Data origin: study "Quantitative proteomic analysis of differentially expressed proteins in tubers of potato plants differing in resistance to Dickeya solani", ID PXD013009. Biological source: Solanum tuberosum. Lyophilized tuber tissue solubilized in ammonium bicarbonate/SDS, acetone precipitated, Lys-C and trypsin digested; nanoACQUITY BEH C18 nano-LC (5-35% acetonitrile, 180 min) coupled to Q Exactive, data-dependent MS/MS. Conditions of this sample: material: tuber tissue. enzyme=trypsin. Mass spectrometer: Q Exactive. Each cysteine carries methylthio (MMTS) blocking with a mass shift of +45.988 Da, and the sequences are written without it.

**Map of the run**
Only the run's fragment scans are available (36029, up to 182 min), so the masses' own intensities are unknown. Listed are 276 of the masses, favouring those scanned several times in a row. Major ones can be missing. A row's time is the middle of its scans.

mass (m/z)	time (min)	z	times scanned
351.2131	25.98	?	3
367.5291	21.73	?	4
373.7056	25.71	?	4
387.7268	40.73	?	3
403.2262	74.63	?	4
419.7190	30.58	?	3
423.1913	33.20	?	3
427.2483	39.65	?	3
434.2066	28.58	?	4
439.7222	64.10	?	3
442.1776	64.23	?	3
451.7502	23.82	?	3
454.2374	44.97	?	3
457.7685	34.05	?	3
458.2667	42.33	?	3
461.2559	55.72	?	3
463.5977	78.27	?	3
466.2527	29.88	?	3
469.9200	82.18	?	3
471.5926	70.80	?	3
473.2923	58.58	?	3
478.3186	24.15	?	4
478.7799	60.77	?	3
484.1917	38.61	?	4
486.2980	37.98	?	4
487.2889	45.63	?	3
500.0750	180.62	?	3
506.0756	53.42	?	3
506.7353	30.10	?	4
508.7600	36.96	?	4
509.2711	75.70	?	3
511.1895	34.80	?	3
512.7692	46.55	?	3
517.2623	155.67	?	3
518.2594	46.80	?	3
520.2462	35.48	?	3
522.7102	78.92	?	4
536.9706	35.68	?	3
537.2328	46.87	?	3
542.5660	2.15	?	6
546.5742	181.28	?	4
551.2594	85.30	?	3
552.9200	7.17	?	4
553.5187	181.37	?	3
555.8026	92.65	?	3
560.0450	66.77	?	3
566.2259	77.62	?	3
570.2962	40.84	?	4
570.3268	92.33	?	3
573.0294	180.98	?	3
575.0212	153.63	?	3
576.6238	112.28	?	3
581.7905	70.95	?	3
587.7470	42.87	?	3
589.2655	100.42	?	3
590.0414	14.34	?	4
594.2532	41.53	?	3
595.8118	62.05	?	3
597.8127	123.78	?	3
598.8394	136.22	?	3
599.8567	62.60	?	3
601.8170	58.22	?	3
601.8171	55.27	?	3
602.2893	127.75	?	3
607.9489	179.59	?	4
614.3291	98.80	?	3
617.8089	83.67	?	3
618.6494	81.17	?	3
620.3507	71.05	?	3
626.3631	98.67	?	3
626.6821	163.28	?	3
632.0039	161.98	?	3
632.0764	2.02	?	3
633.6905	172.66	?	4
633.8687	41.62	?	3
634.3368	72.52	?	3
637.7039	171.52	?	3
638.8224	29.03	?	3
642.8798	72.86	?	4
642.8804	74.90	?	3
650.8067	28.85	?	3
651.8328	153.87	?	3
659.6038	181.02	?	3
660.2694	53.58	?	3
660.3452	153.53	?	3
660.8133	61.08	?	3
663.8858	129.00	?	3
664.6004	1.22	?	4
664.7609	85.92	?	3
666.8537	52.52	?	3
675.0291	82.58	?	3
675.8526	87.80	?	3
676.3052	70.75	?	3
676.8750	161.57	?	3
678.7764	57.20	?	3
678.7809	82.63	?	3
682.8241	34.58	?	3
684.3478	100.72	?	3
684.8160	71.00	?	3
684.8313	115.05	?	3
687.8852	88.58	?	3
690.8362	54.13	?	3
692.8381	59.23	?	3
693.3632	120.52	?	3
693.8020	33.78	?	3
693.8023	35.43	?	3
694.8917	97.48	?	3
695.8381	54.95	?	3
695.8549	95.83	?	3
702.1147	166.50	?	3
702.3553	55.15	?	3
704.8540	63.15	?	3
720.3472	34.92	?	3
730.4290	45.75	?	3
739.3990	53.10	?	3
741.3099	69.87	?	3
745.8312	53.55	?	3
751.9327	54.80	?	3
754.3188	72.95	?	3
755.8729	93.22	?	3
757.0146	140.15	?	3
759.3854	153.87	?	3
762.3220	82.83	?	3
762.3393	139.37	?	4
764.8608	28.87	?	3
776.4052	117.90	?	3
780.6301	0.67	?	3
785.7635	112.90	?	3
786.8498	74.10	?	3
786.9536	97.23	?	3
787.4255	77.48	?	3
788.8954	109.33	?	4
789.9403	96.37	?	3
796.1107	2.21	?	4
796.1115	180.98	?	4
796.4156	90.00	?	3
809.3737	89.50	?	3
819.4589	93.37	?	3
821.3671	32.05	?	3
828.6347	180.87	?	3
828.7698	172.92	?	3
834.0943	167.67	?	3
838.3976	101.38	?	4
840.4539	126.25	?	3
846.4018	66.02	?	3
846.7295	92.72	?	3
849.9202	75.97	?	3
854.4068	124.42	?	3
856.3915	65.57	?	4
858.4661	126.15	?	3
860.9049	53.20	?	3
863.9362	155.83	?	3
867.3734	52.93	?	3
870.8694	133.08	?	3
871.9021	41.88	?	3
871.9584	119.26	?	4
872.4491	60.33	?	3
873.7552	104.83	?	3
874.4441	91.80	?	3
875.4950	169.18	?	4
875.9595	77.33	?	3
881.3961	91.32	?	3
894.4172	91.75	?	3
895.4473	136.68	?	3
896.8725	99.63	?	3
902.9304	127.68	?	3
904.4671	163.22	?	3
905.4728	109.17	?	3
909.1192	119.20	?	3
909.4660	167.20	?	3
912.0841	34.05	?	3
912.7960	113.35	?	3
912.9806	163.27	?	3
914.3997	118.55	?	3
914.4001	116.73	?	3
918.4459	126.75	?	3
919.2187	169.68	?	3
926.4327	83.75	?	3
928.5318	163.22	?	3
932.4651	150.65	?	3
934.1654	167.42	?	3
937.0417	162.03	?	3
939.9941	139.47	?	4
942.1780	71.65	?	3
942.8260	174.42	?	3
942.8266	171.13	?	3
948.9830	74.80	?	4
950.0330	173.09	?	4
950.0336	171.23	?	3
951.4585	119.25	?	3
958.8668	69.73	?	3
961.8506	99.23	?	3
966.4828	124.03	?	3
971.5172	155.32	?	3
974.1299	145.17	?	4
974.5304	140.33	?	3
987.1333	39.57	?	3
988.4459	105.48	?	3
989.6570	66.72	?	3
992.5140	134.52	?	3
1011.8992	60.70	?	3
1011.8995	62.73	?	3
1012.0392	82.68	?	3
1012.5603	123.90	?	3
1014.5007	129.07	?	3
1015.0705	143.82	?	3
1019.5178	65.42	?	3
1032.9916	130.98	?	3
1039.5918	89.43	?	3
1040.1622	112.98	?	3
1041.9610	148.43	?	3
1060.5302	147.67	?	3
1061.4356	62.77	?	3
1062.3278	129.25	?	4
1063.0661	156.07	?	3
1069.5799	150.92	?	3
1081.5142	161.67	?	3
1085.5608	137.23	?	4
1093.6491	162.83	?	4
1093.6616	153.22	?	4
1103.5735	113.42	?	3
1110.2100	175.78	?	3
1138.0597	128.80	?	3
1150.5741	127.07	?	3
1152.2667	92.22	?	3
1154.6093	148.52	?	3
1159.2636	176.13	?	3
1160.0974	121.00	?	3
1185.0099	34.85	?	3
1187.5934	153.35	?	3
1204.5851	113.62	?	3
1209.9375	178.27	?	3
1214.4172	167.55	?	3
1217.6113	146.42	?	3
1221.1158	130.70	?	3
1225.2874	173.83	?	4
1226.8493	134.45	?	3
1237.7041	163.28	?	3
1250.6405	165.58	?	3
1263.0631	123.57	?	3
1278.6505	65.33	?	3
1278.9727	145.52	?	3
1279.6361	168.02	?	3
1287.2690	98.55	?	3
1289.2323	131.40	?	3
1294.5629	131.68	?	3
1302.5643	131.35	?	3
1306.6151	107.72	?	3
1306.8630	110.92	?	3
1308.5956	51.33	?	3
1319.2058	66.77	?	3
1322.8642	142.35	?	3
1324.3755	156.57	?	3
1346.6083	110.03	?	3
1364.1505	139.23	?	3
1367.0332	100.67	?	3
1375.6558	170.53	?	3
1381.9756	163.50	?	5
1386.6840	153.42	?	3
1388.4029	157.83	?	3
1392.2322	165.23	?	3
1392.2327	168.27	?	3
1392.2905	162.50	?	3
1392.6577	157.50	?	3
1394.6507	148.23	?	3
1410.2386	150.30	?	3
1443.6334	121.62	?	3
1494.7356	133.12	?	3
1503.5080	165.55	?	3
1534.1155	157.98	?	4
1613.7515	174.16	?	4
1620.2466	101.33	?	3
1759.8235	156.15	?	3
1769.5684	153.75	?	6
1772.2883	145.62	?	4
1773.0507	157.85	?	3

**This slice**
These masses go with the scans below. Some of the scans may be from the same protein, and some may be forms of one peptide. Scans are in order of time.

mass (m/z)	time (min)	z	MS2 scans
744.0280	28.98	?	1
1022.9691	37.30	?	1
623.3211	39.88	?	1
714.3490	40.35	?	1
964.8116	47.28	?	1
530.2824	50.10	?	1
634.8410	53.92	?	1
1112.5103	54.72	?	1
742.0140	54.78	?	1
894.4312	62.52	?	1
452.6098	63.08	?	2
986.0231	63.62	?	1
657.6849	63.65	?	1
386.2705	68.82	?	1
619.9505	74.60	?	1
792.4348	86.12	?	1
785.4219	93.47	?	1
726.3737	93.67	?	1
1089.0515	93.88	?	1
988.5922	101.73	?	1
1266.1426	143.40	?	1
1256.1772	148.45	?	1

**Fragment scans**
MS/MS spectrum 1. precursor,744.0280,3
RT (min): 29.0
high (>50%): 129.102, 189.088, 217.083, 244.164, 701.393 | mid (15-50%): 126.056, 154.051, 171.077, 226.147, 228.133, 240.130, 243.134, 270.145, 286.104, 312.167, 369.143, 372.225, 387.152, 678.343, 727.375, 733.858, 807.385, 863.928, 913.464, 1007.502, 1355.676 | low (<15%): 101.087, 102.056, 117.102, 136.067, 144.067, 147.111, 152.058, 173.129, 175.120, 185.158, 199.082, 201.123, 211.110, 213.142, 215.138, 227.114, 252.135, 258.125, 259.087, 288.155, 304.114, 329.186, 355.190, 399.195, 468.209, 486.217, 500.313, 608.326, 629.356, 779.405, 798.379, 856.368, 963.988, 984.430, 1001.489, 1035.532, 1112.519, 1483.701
Explained peaks: 102.056 E immonium | 129.102 y1-H2O | 147.111 y1 | 173.129 internal TV-CO | 189.088 a2 | 201.123 internal TV | 215.138 internal IE-CO | 217.083 b2 | 243.134 internal IE | 244.164 y2 | 270.145 internal STV-H2O | 286.104 b3-H2O | 288.155 internal STV | 304.114 b3 | 387.152 b4-H2O | 486.217 b5-H2O | 500.313 y4 | 629.356 y5 | 678.343 y11++ | 733.858 y12-H2O++ | 798.379 y13-H2O++ | 807.385 y13++ | 863.928 y14++ | 913.464 y15++ | 963.988 y16++ | 1001.489 y8 | 1007.502 y17++ | 1355.676 y11
Leading candidate: SESTVIEEPEKNEEEQKPK, 99%
From: a variant or close relative of GRIP and coiled-coil domain-containing protein (LOC102604558, M1BJX6)

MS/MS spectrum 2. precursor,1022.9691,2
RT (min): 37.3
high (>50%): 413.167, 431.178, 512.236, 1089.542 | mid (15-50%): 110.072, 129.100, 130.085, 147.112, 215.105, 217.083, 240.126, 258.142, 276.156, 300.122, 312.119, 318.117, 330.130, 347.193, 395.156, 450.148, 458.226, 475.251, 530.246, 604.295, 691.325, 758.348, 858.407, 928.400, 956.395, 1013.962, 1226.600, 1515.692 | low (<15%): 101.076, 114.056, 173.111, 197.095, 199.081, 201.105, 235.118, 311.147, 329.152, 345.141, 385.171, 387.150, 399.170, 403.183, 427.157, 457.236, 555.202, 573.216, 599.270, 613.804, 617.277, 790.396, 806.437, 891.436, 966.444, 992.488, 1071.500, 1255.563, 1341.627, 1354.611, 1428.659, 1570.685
Explained peaks: 110.072 H immonium | 114.056 b1 | 130.085 y1-NH3 | 147.112 y1 | 197.095 b2-H2O | 215.105 b2 | 217.083 internal TD | 235.118 internal HP | 258.142 y2-H2O | 276.156 y2 | 312.119 b3-H2O | 330.130 b3 | 345.141 internal SEQ | 347.193 y3 | 403.183 a4 | 413.167 b4-H2O | 427.157 internal SSDH | 431.178 b4 | 457.236 y4-H2O | 458.226 y4-NH3 | 475.251 y4 | 512.236 b5-H2O | 530.246 b5 | 599.270 b6-H2O | 604.295 y5 | 613.804 y11++ | 617.277 b6 | 691.325 y6 | 758.348 y14++ | 790.396 y7 | 858.407 y16++ | 891.436 y8 | 928.400 a9 | 956.395 b9 | 966.444 y18++ | 992.488 y9 | 1013.962 parent-H2O++ | 1089.542 y10 | 1226.600 y11 | 1341.627 y12 | 1354.611 b13 | 1428.659 y13 | 1515.692 y14 | 1570.685 b15
Leading candidate: [Acetyl]-ATDTVSSDHPTTVSEQAEK, 99%
From: GRIP and coiled-coil domain-containing protein (LOC102604558, M1BJX6)

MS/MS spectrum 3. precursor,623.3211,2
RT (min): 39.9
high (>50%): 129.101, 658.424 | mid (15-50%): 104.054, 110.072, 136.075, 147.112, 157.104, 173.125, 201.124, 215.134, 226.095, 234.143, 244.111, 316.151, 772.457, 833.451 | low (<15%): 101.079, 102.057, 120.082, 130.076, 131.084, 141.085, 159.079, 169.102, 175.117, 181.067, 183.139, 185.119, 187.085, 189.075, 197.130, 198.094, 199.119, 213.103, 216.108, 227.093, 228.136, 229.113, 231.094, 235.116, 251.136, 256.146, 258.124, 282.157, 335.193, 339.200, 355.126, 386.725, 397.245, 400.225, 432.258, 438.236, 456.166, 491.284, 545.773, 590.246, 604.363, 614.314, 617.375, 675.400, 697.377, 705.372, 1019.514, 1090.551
Explained peaks: 129.101 y1-H2O | 147.112 y1 | 234.143 y2 | 335.193 y3 | 355.126 b3-H2O | 386.725 y8++ | 456.166 b4-H2O | 491.284 y5 | 604.363 y6 | 614.314 parent-H2O++ | 675.400 y7 | 772.457 y8
Leading candidate: QDETPALGVTSK, 99%
From: a variant or close relative of GRIP and coiled-coil domain-containing protein (LOC102604558, M1BJX6)

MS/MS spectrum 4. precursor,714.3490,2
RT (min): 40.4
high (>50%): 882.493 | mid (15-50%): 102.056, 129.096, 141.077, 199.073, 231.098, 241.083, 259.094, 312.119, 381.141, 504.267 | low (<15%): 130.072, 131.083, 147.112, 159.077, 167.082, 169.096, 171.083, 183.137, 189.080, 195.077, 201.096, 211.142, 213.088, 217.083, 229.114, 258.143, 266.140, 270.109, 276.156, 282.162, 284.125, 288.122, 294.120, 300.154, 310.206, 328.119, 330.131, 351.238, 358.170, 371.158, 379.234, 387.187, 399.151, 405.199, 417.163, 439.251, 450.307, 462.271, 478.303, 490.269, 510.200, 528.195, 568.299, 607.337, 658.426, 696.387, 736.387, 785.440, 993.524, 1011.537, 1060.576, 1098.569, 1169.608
Explained peaks: 102.056 a1 | 131.083 internal AS-CO | 147.112 y1 | 159.077 internal AS | 169.096 internal PA | 199.073 internal SE-H2O | 211.142 internal PI | 217.083 internal SE | 231.098 a2 | 241.083 b2-H2O | 258.143 y2-H2O | 259.094 b2 | 276.156 y2 | 312.119 b3-H2O | 330.131 b3 | 379.234 internal PAPI | 387.187 y3-H2O | 399.151 b4-H2O | 405.199 y3 | 417.163 b4 | 478.303 internal PAPIV | 504.267 y4 | 528.195 b5-H2O | 568.299 internal PIVEE | 696.387 y6-H2O | 785.440 y7 | 882.493 y8 | 993.524 y9-H2O | 1011.537 y9 | 1098.569 y10 | 1169.608 y11
Leading candidate: EEASEPAPIVEEK, 99%
From: a variant or close relative of GRIP and coiled-coil domain-containing protein (LOC102604558, M1BJX6)

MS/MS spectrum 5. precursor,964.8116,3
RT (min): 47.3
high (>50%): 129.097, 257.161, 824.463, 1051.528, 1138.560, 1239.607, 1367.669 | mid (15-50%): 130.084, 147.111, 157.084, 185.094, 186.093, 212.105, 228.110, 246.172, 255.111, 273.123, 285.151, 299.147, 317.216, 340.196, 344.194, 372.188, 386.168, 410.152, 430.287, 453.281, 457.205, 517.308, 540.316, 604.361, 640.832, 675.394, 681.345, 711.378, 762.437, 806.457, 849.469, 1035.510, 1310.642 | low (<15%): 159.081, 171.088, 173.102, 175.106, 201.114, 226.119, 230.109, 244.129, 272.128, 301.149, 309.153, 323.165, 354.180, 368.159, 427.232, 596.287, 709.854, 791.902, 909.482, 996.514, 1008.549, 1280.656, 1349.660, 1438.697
Explained peaks: 130.084 y1-NH3 | 147.111 y1 | 185.094 internal SP | 226.119 internal GVS-H2O | 244.129 internal GVS | 257.161 a4 | 285.151 b4 | 301.149 internal GGVS | 317.216 y3 | 340.196 internal PNK | 344.194 a5 | 354.180 b5-H2O | 372.188 b5 | 386.168 internal PSSN | 427.232 internal SPNK | 453.281 internal PNKL | 457.205 internal PSSNA | 604.361 y6 | 640.832 b14++ | 675.394 y7 | 711.378 b8 | 762.437 y8 | 791.902 b18++ | 806.457 b9-H2O | 824.463 b9 | 849.469 y9 | 1008.549 b11 | 1051.528 y11 | 1138.560 y12 | 1239.607 y13 | 1280.656 b14 | 1310.642 y14 | 1349.660 b15-H2O | 1438.697 y16
Leading candidate: AGGVSPNKLPSSNASSAGATSSDSSASSIAVK, 99%
From: CBM20 domain-containing protein (KY290_038566, A0ABQ7U0J2)

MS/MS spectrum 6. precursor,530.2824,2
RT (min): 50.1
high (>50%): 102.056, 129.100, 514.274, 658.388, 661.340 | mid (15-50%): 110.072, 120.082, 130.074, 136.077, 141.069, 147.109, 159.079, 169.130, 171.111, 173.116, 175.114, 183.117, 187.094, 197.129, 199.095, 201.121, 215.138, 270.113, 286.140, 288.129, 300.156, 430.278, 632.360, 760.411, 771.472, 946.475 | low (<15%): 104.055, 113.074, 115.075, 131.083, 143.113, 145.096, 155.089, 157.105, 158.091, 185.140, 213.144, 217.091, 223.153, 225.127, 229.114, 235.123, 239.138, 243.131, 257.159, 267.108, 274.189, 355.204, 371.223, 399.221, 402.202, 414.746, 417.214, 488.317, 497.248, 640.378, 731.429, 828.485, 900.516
Explained peaks: 102.056 E immonium | 120.082 F immonium | 158.091 y1-NH3 | 171.111 b2 | 286.140 internal GEV | 300.156 b3 | 399.221 b4 | 417.214 y4 | 497.248 y5-NH3 | 514.274 y5 | 661.340 y6 | 760.411 y7 | 946.475 y9
Leading candidate: LGEVFPGNAR, 99%
From: CBM20 domain-containing protein (KY290_038566, A0ABQ7U0J2)
Another precursor seems to contribute: ASEIEVGVVR (2+, m/z 529.80): 274.189 y2 | 430.278 y4 | 658.388 y6 | 771.472 y7 | 900.516 y8

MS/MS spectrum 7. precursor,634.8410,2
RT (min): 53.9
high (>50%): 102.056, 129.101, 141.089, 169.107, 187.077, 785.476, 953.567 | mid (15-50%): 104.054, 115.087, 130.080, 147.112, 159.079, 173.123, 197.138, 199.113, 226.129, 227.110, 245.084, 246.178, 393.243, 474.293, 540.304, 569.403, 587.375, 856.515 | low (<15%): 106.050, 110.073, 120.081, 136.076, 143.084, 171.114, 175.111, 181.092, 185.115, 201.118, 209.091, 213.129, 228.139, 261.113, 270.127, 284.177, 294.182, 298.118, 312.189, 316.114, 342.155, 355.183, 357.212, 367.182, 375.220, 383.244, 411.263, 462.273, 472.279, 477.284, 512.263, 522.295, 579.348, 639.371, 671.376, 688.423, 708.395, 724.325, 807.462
Explained peaks: 102.056 E immonium | 129.101 y1-H2O | 147.112 y1 | 159.079 a2 | 246.178 y2 | 294.182 internal PTI-H2O | 312.189 internal PTI | 316.114 b3 | 357.212 y3-H2O | 375.220 y3 | 393.243 y7++ | 411.263 internal PTIV | 474.293 y4 | 477.284 y9++ | 540.304 internal PTIVE | 579.348 internal PAPTIV | 587.375 y5 | 639.371 internal PTIVEV | 688.423 y6 | 785.476 y7 | 856.515 y8 | 953.567 y9
Leading candidate: ADEPAPTIVEVK, 99%
From: a variant or close relative of GRIP and coiled-coil domain-containing protein (LOC102604558, M1BJX6)

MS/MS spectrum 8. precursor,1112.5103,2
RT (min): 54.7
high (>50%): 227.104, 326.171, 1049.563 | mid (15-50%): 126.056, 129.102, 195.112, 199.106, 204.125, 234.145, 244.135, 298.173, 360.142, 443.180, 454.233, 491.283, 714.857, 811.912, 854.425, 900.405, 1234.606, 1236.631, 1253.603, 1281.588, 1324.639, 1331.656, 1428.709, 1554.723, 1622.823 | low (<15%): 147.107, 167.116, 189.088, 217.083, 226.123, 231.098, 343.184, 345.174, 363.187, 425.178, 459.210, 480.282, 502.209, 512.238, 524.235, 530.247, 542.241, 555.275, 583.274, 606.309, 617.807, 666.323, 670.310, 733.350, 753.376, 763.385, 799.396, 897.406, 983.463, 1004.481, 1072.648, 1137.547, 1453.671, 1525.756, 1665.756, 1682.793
Explained peaks: 129.102 y1-H2O | 189.088 a2 | 217.083 b2 | 234.145 y2 | 326.171 internal PEV | 345.174 y3-H2O | 363.187 y3 | 443.180 b4 | 454.233 internal PEVQ | 491.283 y4 | 524.235 b5-H2O | 542.241 b5 | 555.275 internal PEVQT | 606.309 y5 | 670.310 b6 | 753.376 y6 | 854.425 y7 | 900.405 b8 | 983.463 y8 | 1004.481 y18++ | 1253.603 y11 | 1324.639 y12 | 1453.671 y13 | 1554.723 y14 | 1665.756 y15-NH3 | 1682.793 y15
Leading candidate: SEPEVQTEAGNVETFDKESK, 90%
From: a variant or close relative of GRIP and coiled-coil domain-containing protein (LOC102604558, M1BJX6)
Another precursor seems to contribute: TEEVAAPPPPPPAAVEHEAEGK (2+, m/z 1112.05): 231.098 b2 | 360.142 b3 | 459.210 b4 | 530.247 b5 | 1137.547 y11 | 1234.606 y12 | 1331.656 y13 | 1428.709 y14 | 1525.756 y15 | 1622.823 y16

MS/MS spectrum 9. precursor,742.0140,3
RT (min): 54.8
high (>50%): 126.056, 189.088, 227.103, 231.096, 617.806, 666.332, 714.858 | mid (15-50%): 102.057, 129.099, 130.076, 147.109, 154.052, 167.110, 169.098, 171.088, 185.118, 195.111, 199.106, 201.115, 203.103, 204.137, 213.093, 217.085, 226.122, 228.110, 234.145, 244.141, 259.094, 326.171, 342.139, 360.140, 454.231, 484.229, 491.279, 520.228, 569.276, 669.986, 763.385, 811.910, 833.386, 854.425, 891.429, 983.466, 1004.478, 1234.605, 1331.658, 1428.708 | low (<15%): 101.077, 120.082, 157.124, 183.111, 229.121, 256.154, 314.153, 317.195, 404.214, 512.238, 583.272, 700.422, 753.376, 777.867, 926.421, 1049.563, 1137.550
Same neutral mass as scan 8, at another charge and at about the same time. The peaks in common include that scan's b2, y2, y4, y6, y7, y8 and y18++.
Explained peaks: 120.082 F immonium | 189.088 a2 | 217.085 b2 | 234.145 y2 | 491.279 y4 | 669.986 y18+++ | 753.376 y6 | 777.867 y14++ | 833.386 y15-NH3++ | 854.425 y7 | 891.429 y16++ | 983.466 y8 | 1004.478 y18++
Leading candidate: SEPEVQTEAGNVETFDKESK, 90%
From: a variant or close relative of GRIP and coiled-coil domain-containing protein (LOC102604558, M1BJX6)
Another precursor seems to contribute: TEEVAAPPPPPPAAVEHEAEGK (3+, m/z 741.70): 231.096 b2 | 360.140 b3 | 404.214 y4 | 1137.550 y11 | 1234.605 y12 | 1331.658 y13 | 1428.708 y14

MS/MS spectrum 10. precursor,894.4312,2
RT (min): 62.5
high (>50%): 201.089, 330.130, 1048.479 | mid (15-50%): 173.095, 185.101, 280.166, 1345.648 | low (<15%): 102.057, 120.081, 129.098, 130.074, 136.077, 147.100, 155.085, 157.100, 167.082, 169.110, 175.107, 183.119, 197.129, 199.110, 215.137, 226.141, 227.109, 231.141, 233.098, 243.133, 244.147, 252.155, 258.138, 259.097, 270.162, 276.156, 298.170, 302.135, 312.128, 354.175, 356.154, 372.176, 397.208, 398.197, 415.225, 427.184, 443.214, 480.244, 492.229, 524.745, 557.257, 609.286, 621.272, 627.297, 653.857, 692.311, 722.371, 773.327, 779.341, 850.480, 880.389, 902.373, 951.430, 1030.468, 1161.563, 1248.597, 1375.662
Explained peaks: 102.057 E immonium | 173.095 a2 | 201.089 b2 | 215.137 internal EL-CO | 243.133 internal EL | 276.156 y2 | 302.135 a3 | 330.130 b3 | 372.176 internal EEL | 443.214 b4 | 492.229 y4 | 524.745 y10++ | 557.257 internal PATSAE | 609.286 b6-H2O | 621.272 y5 | 627.297 b6 | 692.311 y6 | 722.371 b7-H2O | 779.341 y7 | 880.389 y8 | 951.430 y9 | 1030.468 y10-H2O | 1048.479 y10 | 1161.563 y11 | 1248.597 y12 | 1345.648 y13
Leading candidate: AEELPSIPATSAESEEK, 99%
From: a variant or close relative of GRIP and coiled-coil domain-containing protein (LOC102604558, M1BJX6)

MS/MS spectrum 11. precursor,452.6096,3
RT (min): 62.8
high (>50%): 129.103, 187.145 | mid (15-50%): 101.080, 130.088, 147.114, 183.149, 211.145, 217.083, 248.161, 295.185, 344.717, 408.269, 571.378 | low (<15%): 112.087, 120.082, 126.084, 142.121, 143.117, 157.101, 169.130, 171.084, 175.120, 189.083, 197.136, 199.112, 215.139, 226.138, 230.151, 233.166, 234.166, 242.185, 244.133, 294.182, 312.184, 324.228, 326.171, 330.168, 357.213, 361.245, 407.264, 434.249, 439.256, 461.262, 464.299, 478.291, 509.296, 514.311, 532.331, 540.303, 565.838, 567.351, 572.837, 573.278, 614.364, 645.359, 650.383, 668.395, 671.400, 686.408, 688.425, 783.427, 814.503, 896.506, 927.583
Explained peaks: 112.087 R-NH3 immonium | 120.082 F immonium | 175.120 y1 | 344.717 y5++ | 461.262 y3-NH3 | 478.291 y3 | 509.296 y8++ | 565.838 y9++ | 614.364 y10++ | 650.383 b6-H2O | 668.395 b6 | 671.400 y5-NH3 | 688.425 y5
Leading candidate: KPLTIDPIFRR, 99%
From: CBM20 domain-containing protein (KY290_038566, A0ABQ7U0J2)

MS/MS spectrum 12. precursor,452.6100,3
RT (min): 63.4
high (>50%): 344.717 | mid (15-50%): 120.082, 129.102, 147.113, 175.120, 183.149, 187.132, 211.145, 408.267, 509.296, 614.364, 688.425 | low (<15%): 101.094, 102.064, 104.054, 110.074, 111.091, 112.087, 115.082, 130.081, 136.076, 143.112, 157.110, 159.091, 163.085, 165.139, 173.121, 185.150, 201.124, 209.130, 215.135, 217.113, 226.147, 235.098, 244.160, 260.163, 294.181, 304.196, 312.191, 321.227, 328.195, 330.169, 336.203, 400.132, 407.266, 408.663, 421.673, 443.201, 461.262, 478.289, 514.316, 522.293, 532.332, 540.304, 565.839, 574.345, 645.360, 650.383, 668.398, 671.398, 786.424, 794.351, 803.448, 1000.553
Same precursor as scan 11. Recurring here: that scan's b6, y1, y3, y5, y5++, y8++, y9++ and y10++.
Explained peaks: 112.087 R-NH3 immonium | 120.082 F immonium | 157.110 y1-H2O | 175.120 y1 | 183.149 internal PL-CO | 209.130 b2-NH3 | 211.145 internal PL | 294.181 internal PLT-H2O | 312.191 internal PLT | 321.227 b3-H2O | 336.203 y5-NH3++ | 344.717 y5++ | 461.262 y3-NH3 | 478.289 y3 | 509.296 y8++ | 514.316 internal PIFR | 540.304 internal PLTID | 565.839 y9++ | 574.345 y4-NH3 | 614.364 y10++ | 650.383 b6-H2O | 668.398 b6 | 671.398 y5-NH3 | 688.425 y5 | 786.424 y6-NH3 | 803.448 y6 | 1000.553 y8-NH3
Leading candidate: KPLTIDPIFRR, 99%
From: CBM20 domain-containing protein (KY290_038566, A0ABQ7U0J2)

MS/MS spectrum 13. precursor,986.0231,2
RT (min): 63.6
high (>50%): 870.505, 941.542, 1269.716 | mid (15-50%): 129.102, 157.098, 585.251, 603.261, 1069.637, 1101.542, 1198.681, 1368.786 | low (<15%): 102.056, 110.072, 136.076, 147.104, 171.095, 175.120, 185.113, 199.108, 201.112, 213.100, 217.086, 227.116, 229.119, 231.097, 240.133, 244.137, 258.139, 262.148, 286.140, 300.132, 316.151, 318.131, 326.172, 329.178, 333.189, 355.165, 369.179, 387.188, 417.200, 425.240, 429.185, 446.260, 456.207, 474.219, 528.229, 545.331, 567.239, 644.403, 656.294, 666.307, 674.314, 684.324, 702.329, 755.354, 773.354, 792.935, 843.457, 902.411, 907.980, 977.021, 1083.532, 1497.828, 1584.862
Explained peaks: 102.056 E immonium | 129.102 a2 | 157.098 b2 | 175.120 y1 | 229.119 internal VE | 231.097 internal ET | 262.148 y2 | 286.140 b3 | 316.151 internal SEV | 318.131 internal ETS | 326.172 internal PEV | 333.189 y3 | 369.179 b4-H2O | 387.188 b4 | 417.200 internal VETS | 425.240 internal PEVV | 456.207 b5-H2O | 474.219 b5 | 585.251 b6-H2O | 603.261 b6 | 684.324 b7-H2O | 702.329 b7 | 755.354 b8-H2O | 792.935 y15++ | 843.457 y16++ | 870.505 y8 | 902.411 b9 | 907.980 y17++ | 941.542 y9 | 977.021 parent-H2O++ | 1069.637 y10 | 1083.532 b11-H2O | 1101.542 b11 | 1198.681 y11 | 1269.716 y12 | 1368.786 y13 | 1497.828 y14 | 1584.862 y15
Leading candidate: GVETSEVAEKAPEVVIASR, 99%
From: a variant or close relative of GRIP and coiled-coil domain-containing protein (LOC102604558, M1BJX6)

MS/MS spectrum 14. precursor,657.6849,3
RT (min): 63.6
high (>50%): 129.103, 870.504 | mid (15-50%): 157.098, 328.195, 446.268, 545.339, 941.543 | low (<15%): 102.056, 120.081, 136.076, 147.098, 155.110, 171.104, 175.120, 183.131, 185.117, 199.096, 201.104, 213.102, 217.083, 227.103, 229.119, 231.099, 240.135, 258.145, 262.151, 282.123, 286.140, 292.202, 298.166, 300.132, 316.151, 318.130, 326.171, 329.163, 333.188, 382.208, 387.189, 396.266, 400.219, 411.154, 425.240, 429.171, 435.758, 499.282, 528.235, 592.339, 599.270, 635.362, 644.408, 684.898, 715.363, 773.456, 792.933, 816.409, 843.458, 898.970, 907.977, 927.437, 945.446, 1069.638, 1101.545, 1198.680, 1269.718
Same neutral mass as scan 13, in a different charge state and at about the same time. Recurring here: that scan's y8, y9, y10, y11, y12, y15++, y16++ and y17++.
Explained peaks: 102.056 E immonium | 129.103 a2 | 157.098 b2 | 175.120 y1 | 217.083 internal SE | 227.103 internal PE | 229.119 internal VE | 231.099 internal ET | 258.145 a3 | 262.151 y2 | 286.140 b3 | 316.151 internal SEV | 318.130 internal ETS | 326.171 internal PEV | 333.188 y3 | 387.189 b4 | 400.219 internal AEKA | 425.240 internal PEVV | 435.758 y8++ | 446.268 y4 | 545.339 y5 | 635.362 y12++ | 644.408 y6 | 684.898 y13++ | 773.456 y7 | 792.933 y15++ | 843.458 y16++ | 870.504 y8 | 898.970 b18++ | 907.977 y17++ | 941.543 y9 | 1069.638 y10 | 1101.545 b11 | 1198.680 y11 | 1269.718 y12
Leading candidate: GVETSEVAEKAPEVVIASR, 99%
From: a variant or close relative of GRIP and coiled-coil domain-containing protein (LOC102604558, M1BJX6)

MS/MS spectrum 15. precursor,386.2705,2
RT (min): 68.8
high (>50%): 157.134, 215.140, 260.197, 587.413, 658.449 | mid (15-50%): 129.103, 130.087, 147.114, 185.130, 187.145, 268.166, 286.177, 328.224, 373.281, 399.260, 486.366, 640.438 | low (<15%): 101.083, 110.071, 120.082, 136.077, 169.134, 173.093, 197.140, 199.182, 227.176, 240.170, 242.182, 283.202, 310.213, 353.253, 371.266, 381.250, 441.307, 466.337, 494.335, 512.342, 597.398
Explained peaks: 129.103 y1-H2O | 130.087 y1-NH3 | 147.114 y1 | 157.134 a2 | 173.093 internal AT | 185.130 b2 | 187.145 internal TL-CO | 199.182 internal LL-CO | 215.140 internal TL | 227.176 internal LL | 260.197 y2 | 268.166 b3-H2O | 286.177 b3 | 310.213 internal TLL-H2O | 328.224 internal TLL | 371.266 a4 | 373.281 y3 | 381.250 b4-H2O | 399.260 b4 | 441.307 internal TLLL | 486.366 y4 | 494.335 b5-H2O | 512.342 b5 | 587.413 y5 | 640.438 y6-H2O | 658.449 y6
Leading candidate: LATLLLK, 99%
From: CBM20 domain-containing protein (KY290_038566, A0ABQ7U0J2)

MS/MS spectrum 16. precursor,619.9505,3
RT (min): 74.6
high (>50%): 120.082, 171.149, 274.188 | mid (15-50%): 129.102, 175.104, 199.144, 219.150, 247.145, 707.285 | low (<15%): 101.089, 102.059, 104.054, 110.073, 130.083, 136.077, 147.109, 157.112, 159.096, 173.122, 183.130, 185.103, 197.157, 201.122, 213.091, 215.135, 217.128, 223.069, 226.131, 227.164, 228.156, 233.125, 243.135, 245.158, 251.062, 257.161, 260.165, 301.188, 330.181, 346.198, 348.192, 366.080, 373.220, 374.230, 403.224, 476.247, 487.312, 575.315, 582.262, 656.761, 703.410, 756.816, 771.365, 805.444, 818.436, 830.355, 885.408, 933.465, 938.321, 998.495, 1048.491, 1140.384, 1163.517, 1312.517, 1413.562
Explained peaks: 120.082 F immonium | 171.149 a2 | 199.144 b2 | 201.122 internal VT | 219.150 internal VF-CO | 247.145 internal VF | 257.161 y2-NH3 | 274.188 y2 | 330.181 internal FVT-H2O | 348.192 internal FVT | 366.080 internal TCD | 476.247 y4 | 575.315 y5 | 582.262 y10++ | 656.761 y11++ | 703.410 y6 | 707.285 y12++ | 756.816 y13++ | 818.436 y7 | 830.355 y14++ | 933.465 y8 | 1048.491 y9 | 1163.517 y10 | 1312.517 y11 | 1413.562 y12
Leading candidate: VVFVTCDDDDKVSDVR, 99%
From: CBM20 domain-containing protein (KY290_038566, A0ABQ7U0J2)

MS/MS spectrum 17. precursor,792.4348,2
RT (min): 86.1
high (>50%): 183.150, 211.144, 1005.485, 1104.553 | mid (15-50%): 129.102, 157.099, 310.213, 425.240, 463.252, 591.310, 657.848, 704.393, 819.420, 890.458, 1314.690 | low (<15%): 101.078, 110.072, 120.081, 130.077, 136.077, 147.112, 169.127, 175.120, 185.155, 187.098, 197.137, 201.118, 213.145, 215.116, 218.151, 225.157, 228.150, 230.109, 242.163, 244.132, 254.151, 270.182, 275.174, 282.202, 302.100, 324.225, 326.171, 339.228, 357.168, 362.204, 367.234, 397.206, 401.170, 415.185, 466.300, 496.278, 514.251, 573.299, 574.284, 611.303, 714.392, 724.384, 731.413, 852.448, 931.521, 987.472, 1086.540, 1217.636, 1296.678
Explained peaks: 129.102 a2 | 147.112 y1 | 157.099 b2 | 183.150 internal IP-CO | 211.144 internal IP | 218.151 y2 | 270.182 b3 | 275.174 y3 | 302.100 internal DAD | 310.213 internal VIP | 324.225 internal IPL | 362.204 y4 | 367.234 b4 | 401.170 internal VDAD | 415.185 internal DADI | 425.240 internal PLVD | 463.252 y5 | 496.278 internal PLVDA | 573.299 y6-H2O | 574.284 y6-NH3 | 591.310 y6 | 611.303 internal PLVDAD | 657.848 y13++ | 704.393 y7 | 714.392 y14++ | 819.420 y8 | 890.458 y9 | 987.472 y10-H2O | 1005.485 y10 | 1086.540 y11-H2O | 1104.553 y11 | 1217.636 y12 | 1296.678 y13-H2O | 1314.690 y13
Leading candidate: GVIPLVDADIQTSGAK, 99%
From: CBM20 domain-containing protein (KY290_038566, A0ABQ7U0J2)

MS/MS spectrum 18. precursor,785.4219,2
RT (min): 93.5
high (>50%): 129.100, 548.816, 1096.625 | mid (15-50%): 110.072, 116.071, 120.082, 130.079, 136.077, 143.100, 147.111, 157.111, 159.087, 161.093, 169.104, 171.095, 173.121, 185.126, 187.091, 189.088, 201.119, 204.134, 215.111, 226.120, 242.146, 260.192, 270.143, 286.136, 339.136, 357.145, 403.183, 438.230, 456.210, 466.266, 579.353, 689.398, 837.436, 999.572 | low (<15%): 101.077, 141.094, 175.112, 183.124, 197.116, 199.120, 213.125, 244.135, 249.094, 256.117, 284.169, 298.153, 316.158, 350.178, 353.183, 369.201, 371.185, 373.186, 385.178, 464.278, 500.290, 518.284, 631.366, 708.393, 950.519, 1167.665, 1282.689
Explained peaks: 147.111 y1 | 161.093 a2 | 189.088 b2 | 270.143 b3-H2O | 353.183 internal APPS | 403.183 b4 | 456.210 b5-H2O | 466.266 internal PPSAI | 500.290 y9++ | 518.284 y4 | 548.816 y10++ | 579.353 internal PPSAII | 631.366 y5 | 999.572 y9 | 1096.625 y10 | 1167.665 y11 | 1282.689 y12
Leading candidate: STVDAPPSAIIEELK, 99%
From: a variant or close relative of GRIP and coiled-coil domain-containing protein (LOC102604558, M1BJX6)

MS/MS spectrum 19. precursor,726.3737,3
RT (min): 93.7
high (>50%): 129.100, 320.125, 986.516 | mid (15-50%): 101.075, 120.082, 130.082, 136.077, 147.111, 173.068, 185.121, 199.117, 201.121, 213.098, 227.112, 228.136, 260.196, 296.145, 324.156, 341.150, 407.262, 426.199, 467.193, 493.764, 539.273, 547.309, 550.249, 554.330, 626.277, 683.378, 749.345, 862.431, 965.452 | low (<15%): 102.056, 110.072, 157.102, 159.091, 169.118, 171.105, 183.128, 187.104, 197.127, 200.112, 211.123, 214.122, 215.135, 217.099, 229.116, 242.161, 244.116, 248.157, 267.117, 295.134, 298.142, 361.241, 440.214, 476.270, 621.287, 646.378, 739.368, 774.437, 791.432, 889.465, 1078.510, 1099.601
Explained peaks: 102.056 a1 | 147.111 y1 | 248.157 y2 | 298.142 internal PEA | 324.156 internal PPE | 361.241 y3 | 426.199 internal PEAQ | 440.214 internal PDQV | 476.270 y4 | 493.764 y9++ | 547.309 y5 | 550.249 internal PPEPE | 621.287 internal PPEPEA | 626.277 internal PDQVAD | 646.378 y6 | 774.437 y7 | 889.465 y8 | 986.516 y9 | 1078.510 b10 | 1099.601 y10
Leading candidate: ESPPEPEAQIIPDQVADITK, 99%
From: a variant or close relative of GRIP and coiled-coil domain-containing protein (LOC102604558, M1BJX6)

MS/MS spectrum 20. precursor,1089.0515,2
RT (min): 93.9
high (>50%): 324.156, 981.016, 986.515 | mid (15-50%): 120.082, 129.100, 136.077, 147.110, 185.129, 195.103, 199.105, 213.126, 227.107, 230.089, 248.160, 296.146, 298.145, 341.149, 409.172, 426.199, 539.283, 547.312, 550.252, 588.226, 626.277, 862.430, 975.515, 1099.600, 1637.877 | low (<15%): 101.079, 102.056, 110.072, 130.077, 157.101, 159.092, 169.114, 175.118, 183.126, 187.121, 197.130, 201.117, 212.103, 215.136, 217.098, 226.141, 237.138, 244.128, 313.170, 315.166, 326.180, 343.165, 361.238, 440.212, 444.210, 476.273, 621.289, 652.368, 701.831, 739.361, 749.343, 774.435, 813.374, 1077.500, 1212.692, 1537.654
The same neutral mass as scan 19, at another charge and at about the same time. Shared peaks include scan 19's y1, y2, y3, y4, y5, y7, y9 and y10.
Explained peaks: 102.056 a1 | 147.110 y1 | 248.160 y2 | 324.156 internal PPE | 361.238 y3 | 426.199 internal PEAQ | 440.212 internal PDQV | 476.273 y4 | 539.283 internal PEAQI | 547.312 y5 | 550.252 internal PPEPE | 621.289 internal PPEPEA | 626.277 internal PDQVAD | 652.368 internal PEAQII | 774.435 y7 | 981.016 y18++ | 986.515 y9 | 1099.600 y10 | 1212.692 y11 | 1637.877 y15
Leading candidate: ESPPEPEAQIIPDQVADITK, 99%
From: a variant or close relative of GRIP and coiled-coil domain-containing protein (LOC102604558, M1BJX6)

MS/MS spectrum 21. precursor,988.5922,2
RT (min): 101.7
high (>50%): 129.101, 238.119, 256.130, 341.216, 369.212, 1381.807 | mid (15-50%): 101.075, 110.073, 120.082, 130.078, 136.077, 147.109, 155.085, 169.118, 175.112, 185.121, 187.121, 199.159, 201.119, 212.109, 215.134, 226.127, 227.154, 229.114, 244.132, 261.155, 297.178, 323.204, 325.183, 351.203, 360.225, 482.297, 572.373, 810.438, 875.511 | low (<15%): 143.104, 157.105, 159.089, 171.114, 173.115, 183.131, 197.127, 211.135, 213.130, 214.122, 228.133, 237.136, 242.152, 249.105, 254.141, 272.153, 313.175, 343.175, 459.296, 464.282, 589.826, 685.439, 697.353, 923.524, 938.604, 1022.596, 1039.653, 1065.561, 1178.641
Explained peaks: 129.101 y1-H2O | 238.119 internal PGT-H2O | 244.132 y2-NH3 | 256.130 internal PGT | 261.155 y2 | 360.225 y3 | 369.212 internal IPGT | 459.296 y4 | 464.282 b5-H2O | 482.297 b5 | 572.373 y5 | 875.511 y18++ | 938.604 y9 | 1039.653 y10 | 1381.807 y14
Leading candidate: IIPGTLPSSATGPVILVVNK, 90%
From: CBM20 domain-containing protein (KY290_038566, A0ABQ7U0J2)

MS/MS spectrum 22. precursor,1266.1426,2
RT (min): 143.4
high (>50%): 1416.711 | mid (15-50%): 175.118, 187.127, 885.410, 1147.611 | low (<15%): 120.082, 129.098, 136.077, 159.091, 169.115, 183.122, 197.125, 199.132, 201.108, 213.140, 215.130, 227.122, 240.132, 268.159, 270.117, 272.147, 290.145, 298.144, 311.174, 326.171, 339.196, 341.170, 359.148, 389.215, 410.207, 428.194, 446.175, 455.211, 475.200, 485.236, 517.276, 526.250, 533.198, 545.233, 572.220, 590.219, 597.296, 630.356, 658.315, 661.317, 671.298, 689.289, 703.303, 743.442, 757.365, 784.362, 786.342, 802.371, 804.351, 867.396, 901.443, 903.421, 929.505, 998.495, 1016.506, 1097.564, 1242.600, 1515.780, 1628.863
Explained peaks: 120.082 F immonium | 159.091 W immonium | 175.118 y1 | 290.145 y2 | 389.215 y3 | 485.236 b6-H2O | 517.276 y4 | 545.233 internal PGDAFG | 630.356 y5 | 743.442 y6 | 786.342 b8-H2O | 804.351 b8 | 885.410 b9-H2O | 903.421 b9 | 929.505 y8 | 998.495 b10-H2O | 1016.506 b10 | 1097.564 b11-H2O | 1147.611 y10 | 1416.711 y13 | 1515.780 y14 | 1628.863 y15
Leading candidate: TIGSSGWDVLVPGDAFGELIQVDR, 99%
From: CBM20 domain-containing protein (KY290_038566, A0ABQ7U0J2)

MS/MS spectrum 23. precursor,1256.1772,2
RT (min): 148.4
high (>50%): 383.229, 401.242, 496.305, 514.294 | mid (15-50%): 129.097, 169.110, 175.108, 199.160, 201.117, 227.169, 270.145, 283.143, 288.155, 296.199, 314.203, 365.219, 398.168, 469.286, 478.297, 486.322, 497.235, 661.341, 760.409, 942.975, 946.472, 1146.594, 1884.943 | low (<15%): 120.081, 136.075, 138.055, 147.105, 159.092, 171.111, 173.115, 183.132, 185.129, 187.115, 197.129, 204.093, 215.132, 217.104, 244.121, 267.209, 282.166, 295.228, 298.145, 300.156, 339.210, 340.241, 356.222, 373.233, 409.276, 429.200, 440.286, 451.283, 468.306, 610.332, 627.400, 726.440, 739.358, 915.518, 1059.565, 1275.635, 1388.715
Relative to scan 6, this peptide measures about 1451.79 Da heavier. The peaks in common include that scan's y6, y7 and y9.
Explained peaks: 120.081 F immonium | 270.145 internal ISS-H2O | 288.155 internal ISS | 296.199 b3-H2O | 300.156 internal LGE | 314.203 b3 | 383.229 b4-H2O | 398.168 internal PGQD | 401.242 b4 | 497.235 internal PGQDV | 627.400 b6 | 661.341 y6 | 760.409 y7 | 942.975 y18++ | 946.472 y9 | 1059.565 y10 | 1146.594 y11 | 1275.635 y12 | 1388.715 y13 | 1884.943 y18
Leading candidate: LISSLLPGQDVIESLGEVFPGNAR, 90%
From: CBM20 domain-containing protein (KY290_038566, A0ABQ7U0J2)

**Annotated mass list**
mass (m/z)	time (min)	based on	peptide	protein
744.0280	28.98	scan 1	SESTVIEEPEKNEEEQKPK	a variant or close relative of GRIP and coiled-coil domain-containing protein (M1BJX6)
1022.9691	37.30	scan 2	[Acetyl]-ATDTVSSDHPTTVSEQAEK	GRIP and coiled-coil domain-containing protein (M1BJX6)
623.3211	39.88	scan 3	QDETPALGVTSK	a variant or close relative of GRIP and coiled-coil domain-containing protein (M1BJX6)
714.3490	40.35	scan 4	EEASEPAPIVEEK	a variant or close relative of GRIP and coiled-coil domain-containing protein (M1BJX6)
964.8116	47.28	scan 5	AGGVSPNKLPSSNASSAGATSSDSSASSIAVK	CBM20 domain-containing protein (A0ABQ7U0J2)
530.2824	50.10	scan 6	LGEVFPGNAR	CBM20 domain-containing protein (A0ABQ7U0J2)
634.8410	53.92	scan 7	ADEPAPTIVEVK	a variant or close relative of GRIP and coiled-coil domain-containing protein (M1BJX6)
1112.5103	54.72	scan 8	SEPEVQTEAGNVETFDKESK	a variant or close relative of GRIP and coiled-coil domain-containing protein (M1BJX6)
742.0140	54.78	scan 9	SEPEVQTEAGNVETFDKESK	a variant or close relative of GRIP and coiled-coil domain-containing protein (M1BJX6)
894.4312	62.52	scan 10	AEELPSIPATSAESEEK	a variant or close relative of GRIP and coiled-coil domain-containing protein (M1BJX6)
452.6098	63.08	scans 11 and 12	KPLTIDPIFRR	CBM20 domain-containing protein (A0ABQ7U0J2)
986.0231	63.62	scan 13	GVETSEVAEKAPEVVIASR	a variant or close relative of GRIP and coiled-coil domain-containing protein (M1BJX6)
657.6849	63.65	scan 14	GVETSEVAEKAPEVVIASR	a variant or close relative of GRIP and coiled-coil domain-containing protein (M1BJX6)
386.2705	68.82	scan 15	LATLLLK	CBM20 domain-containing protein (A0ABQ7U0J2)
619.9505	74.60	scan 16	VVFVTCDDDDKVSDVR	CBM20 domain-containing protein (A0ABQ7U0J2)
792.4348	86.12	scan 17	GVIPLVDADIQTSGAK	CBM20 domain-containing protein (A0ABQ7U0J2)
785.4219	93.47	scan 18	STVDAPPSAIIEELK	a variant or close relative of GRIP and coiled-coil domain-containing protein (M1BJX6)
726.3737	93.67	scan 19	ESPPEPEAQIIPDQVADITK	a variant or close relative of GRIP and coiled-coil domain-containing protein (M1BJX6)
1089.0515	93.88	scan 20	ESPPEPEAQIIPDQVADITK	a variant or close relative of GRIP and coiled-coil domain-containing protein (M1BJX6)
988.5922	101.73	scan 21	IIPGTLPSSATGPVILVVNK	CBM20 domain-containing protein (A0ABQ7U0J2)
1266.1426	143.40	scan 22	TIGSSGWDVLVPGDAFGELIQVDR	CBM20 domain-containing protein (A0ABQ7U0J2)
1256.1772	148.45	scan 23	LISSLLPGQDVIESLGEVFPGNAR	CBM20 domain-containing protein (A0ABQ7U0J2)

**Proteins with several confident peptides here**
- Scans 1, 2, 3, 4, 7, 8, 9, 10, 13, 14, 18, 19 and 20: 10 peptides of GRIP and coiled-coil domain-containing protein (LOC102604558, M1BJX6) or of its close relatives.
- Scans 5, 6, 11, 12, 15, 16, 17, 21, 22 and 23: 9 peptides of CBM20 domain-containing protein (KY290_038566, A0ABQ7U0J2). These scans cover residues 694-700, 705-748, 786-801, 827-858, 870-885, 965-988 and 1150-1160 of its 1202 residues.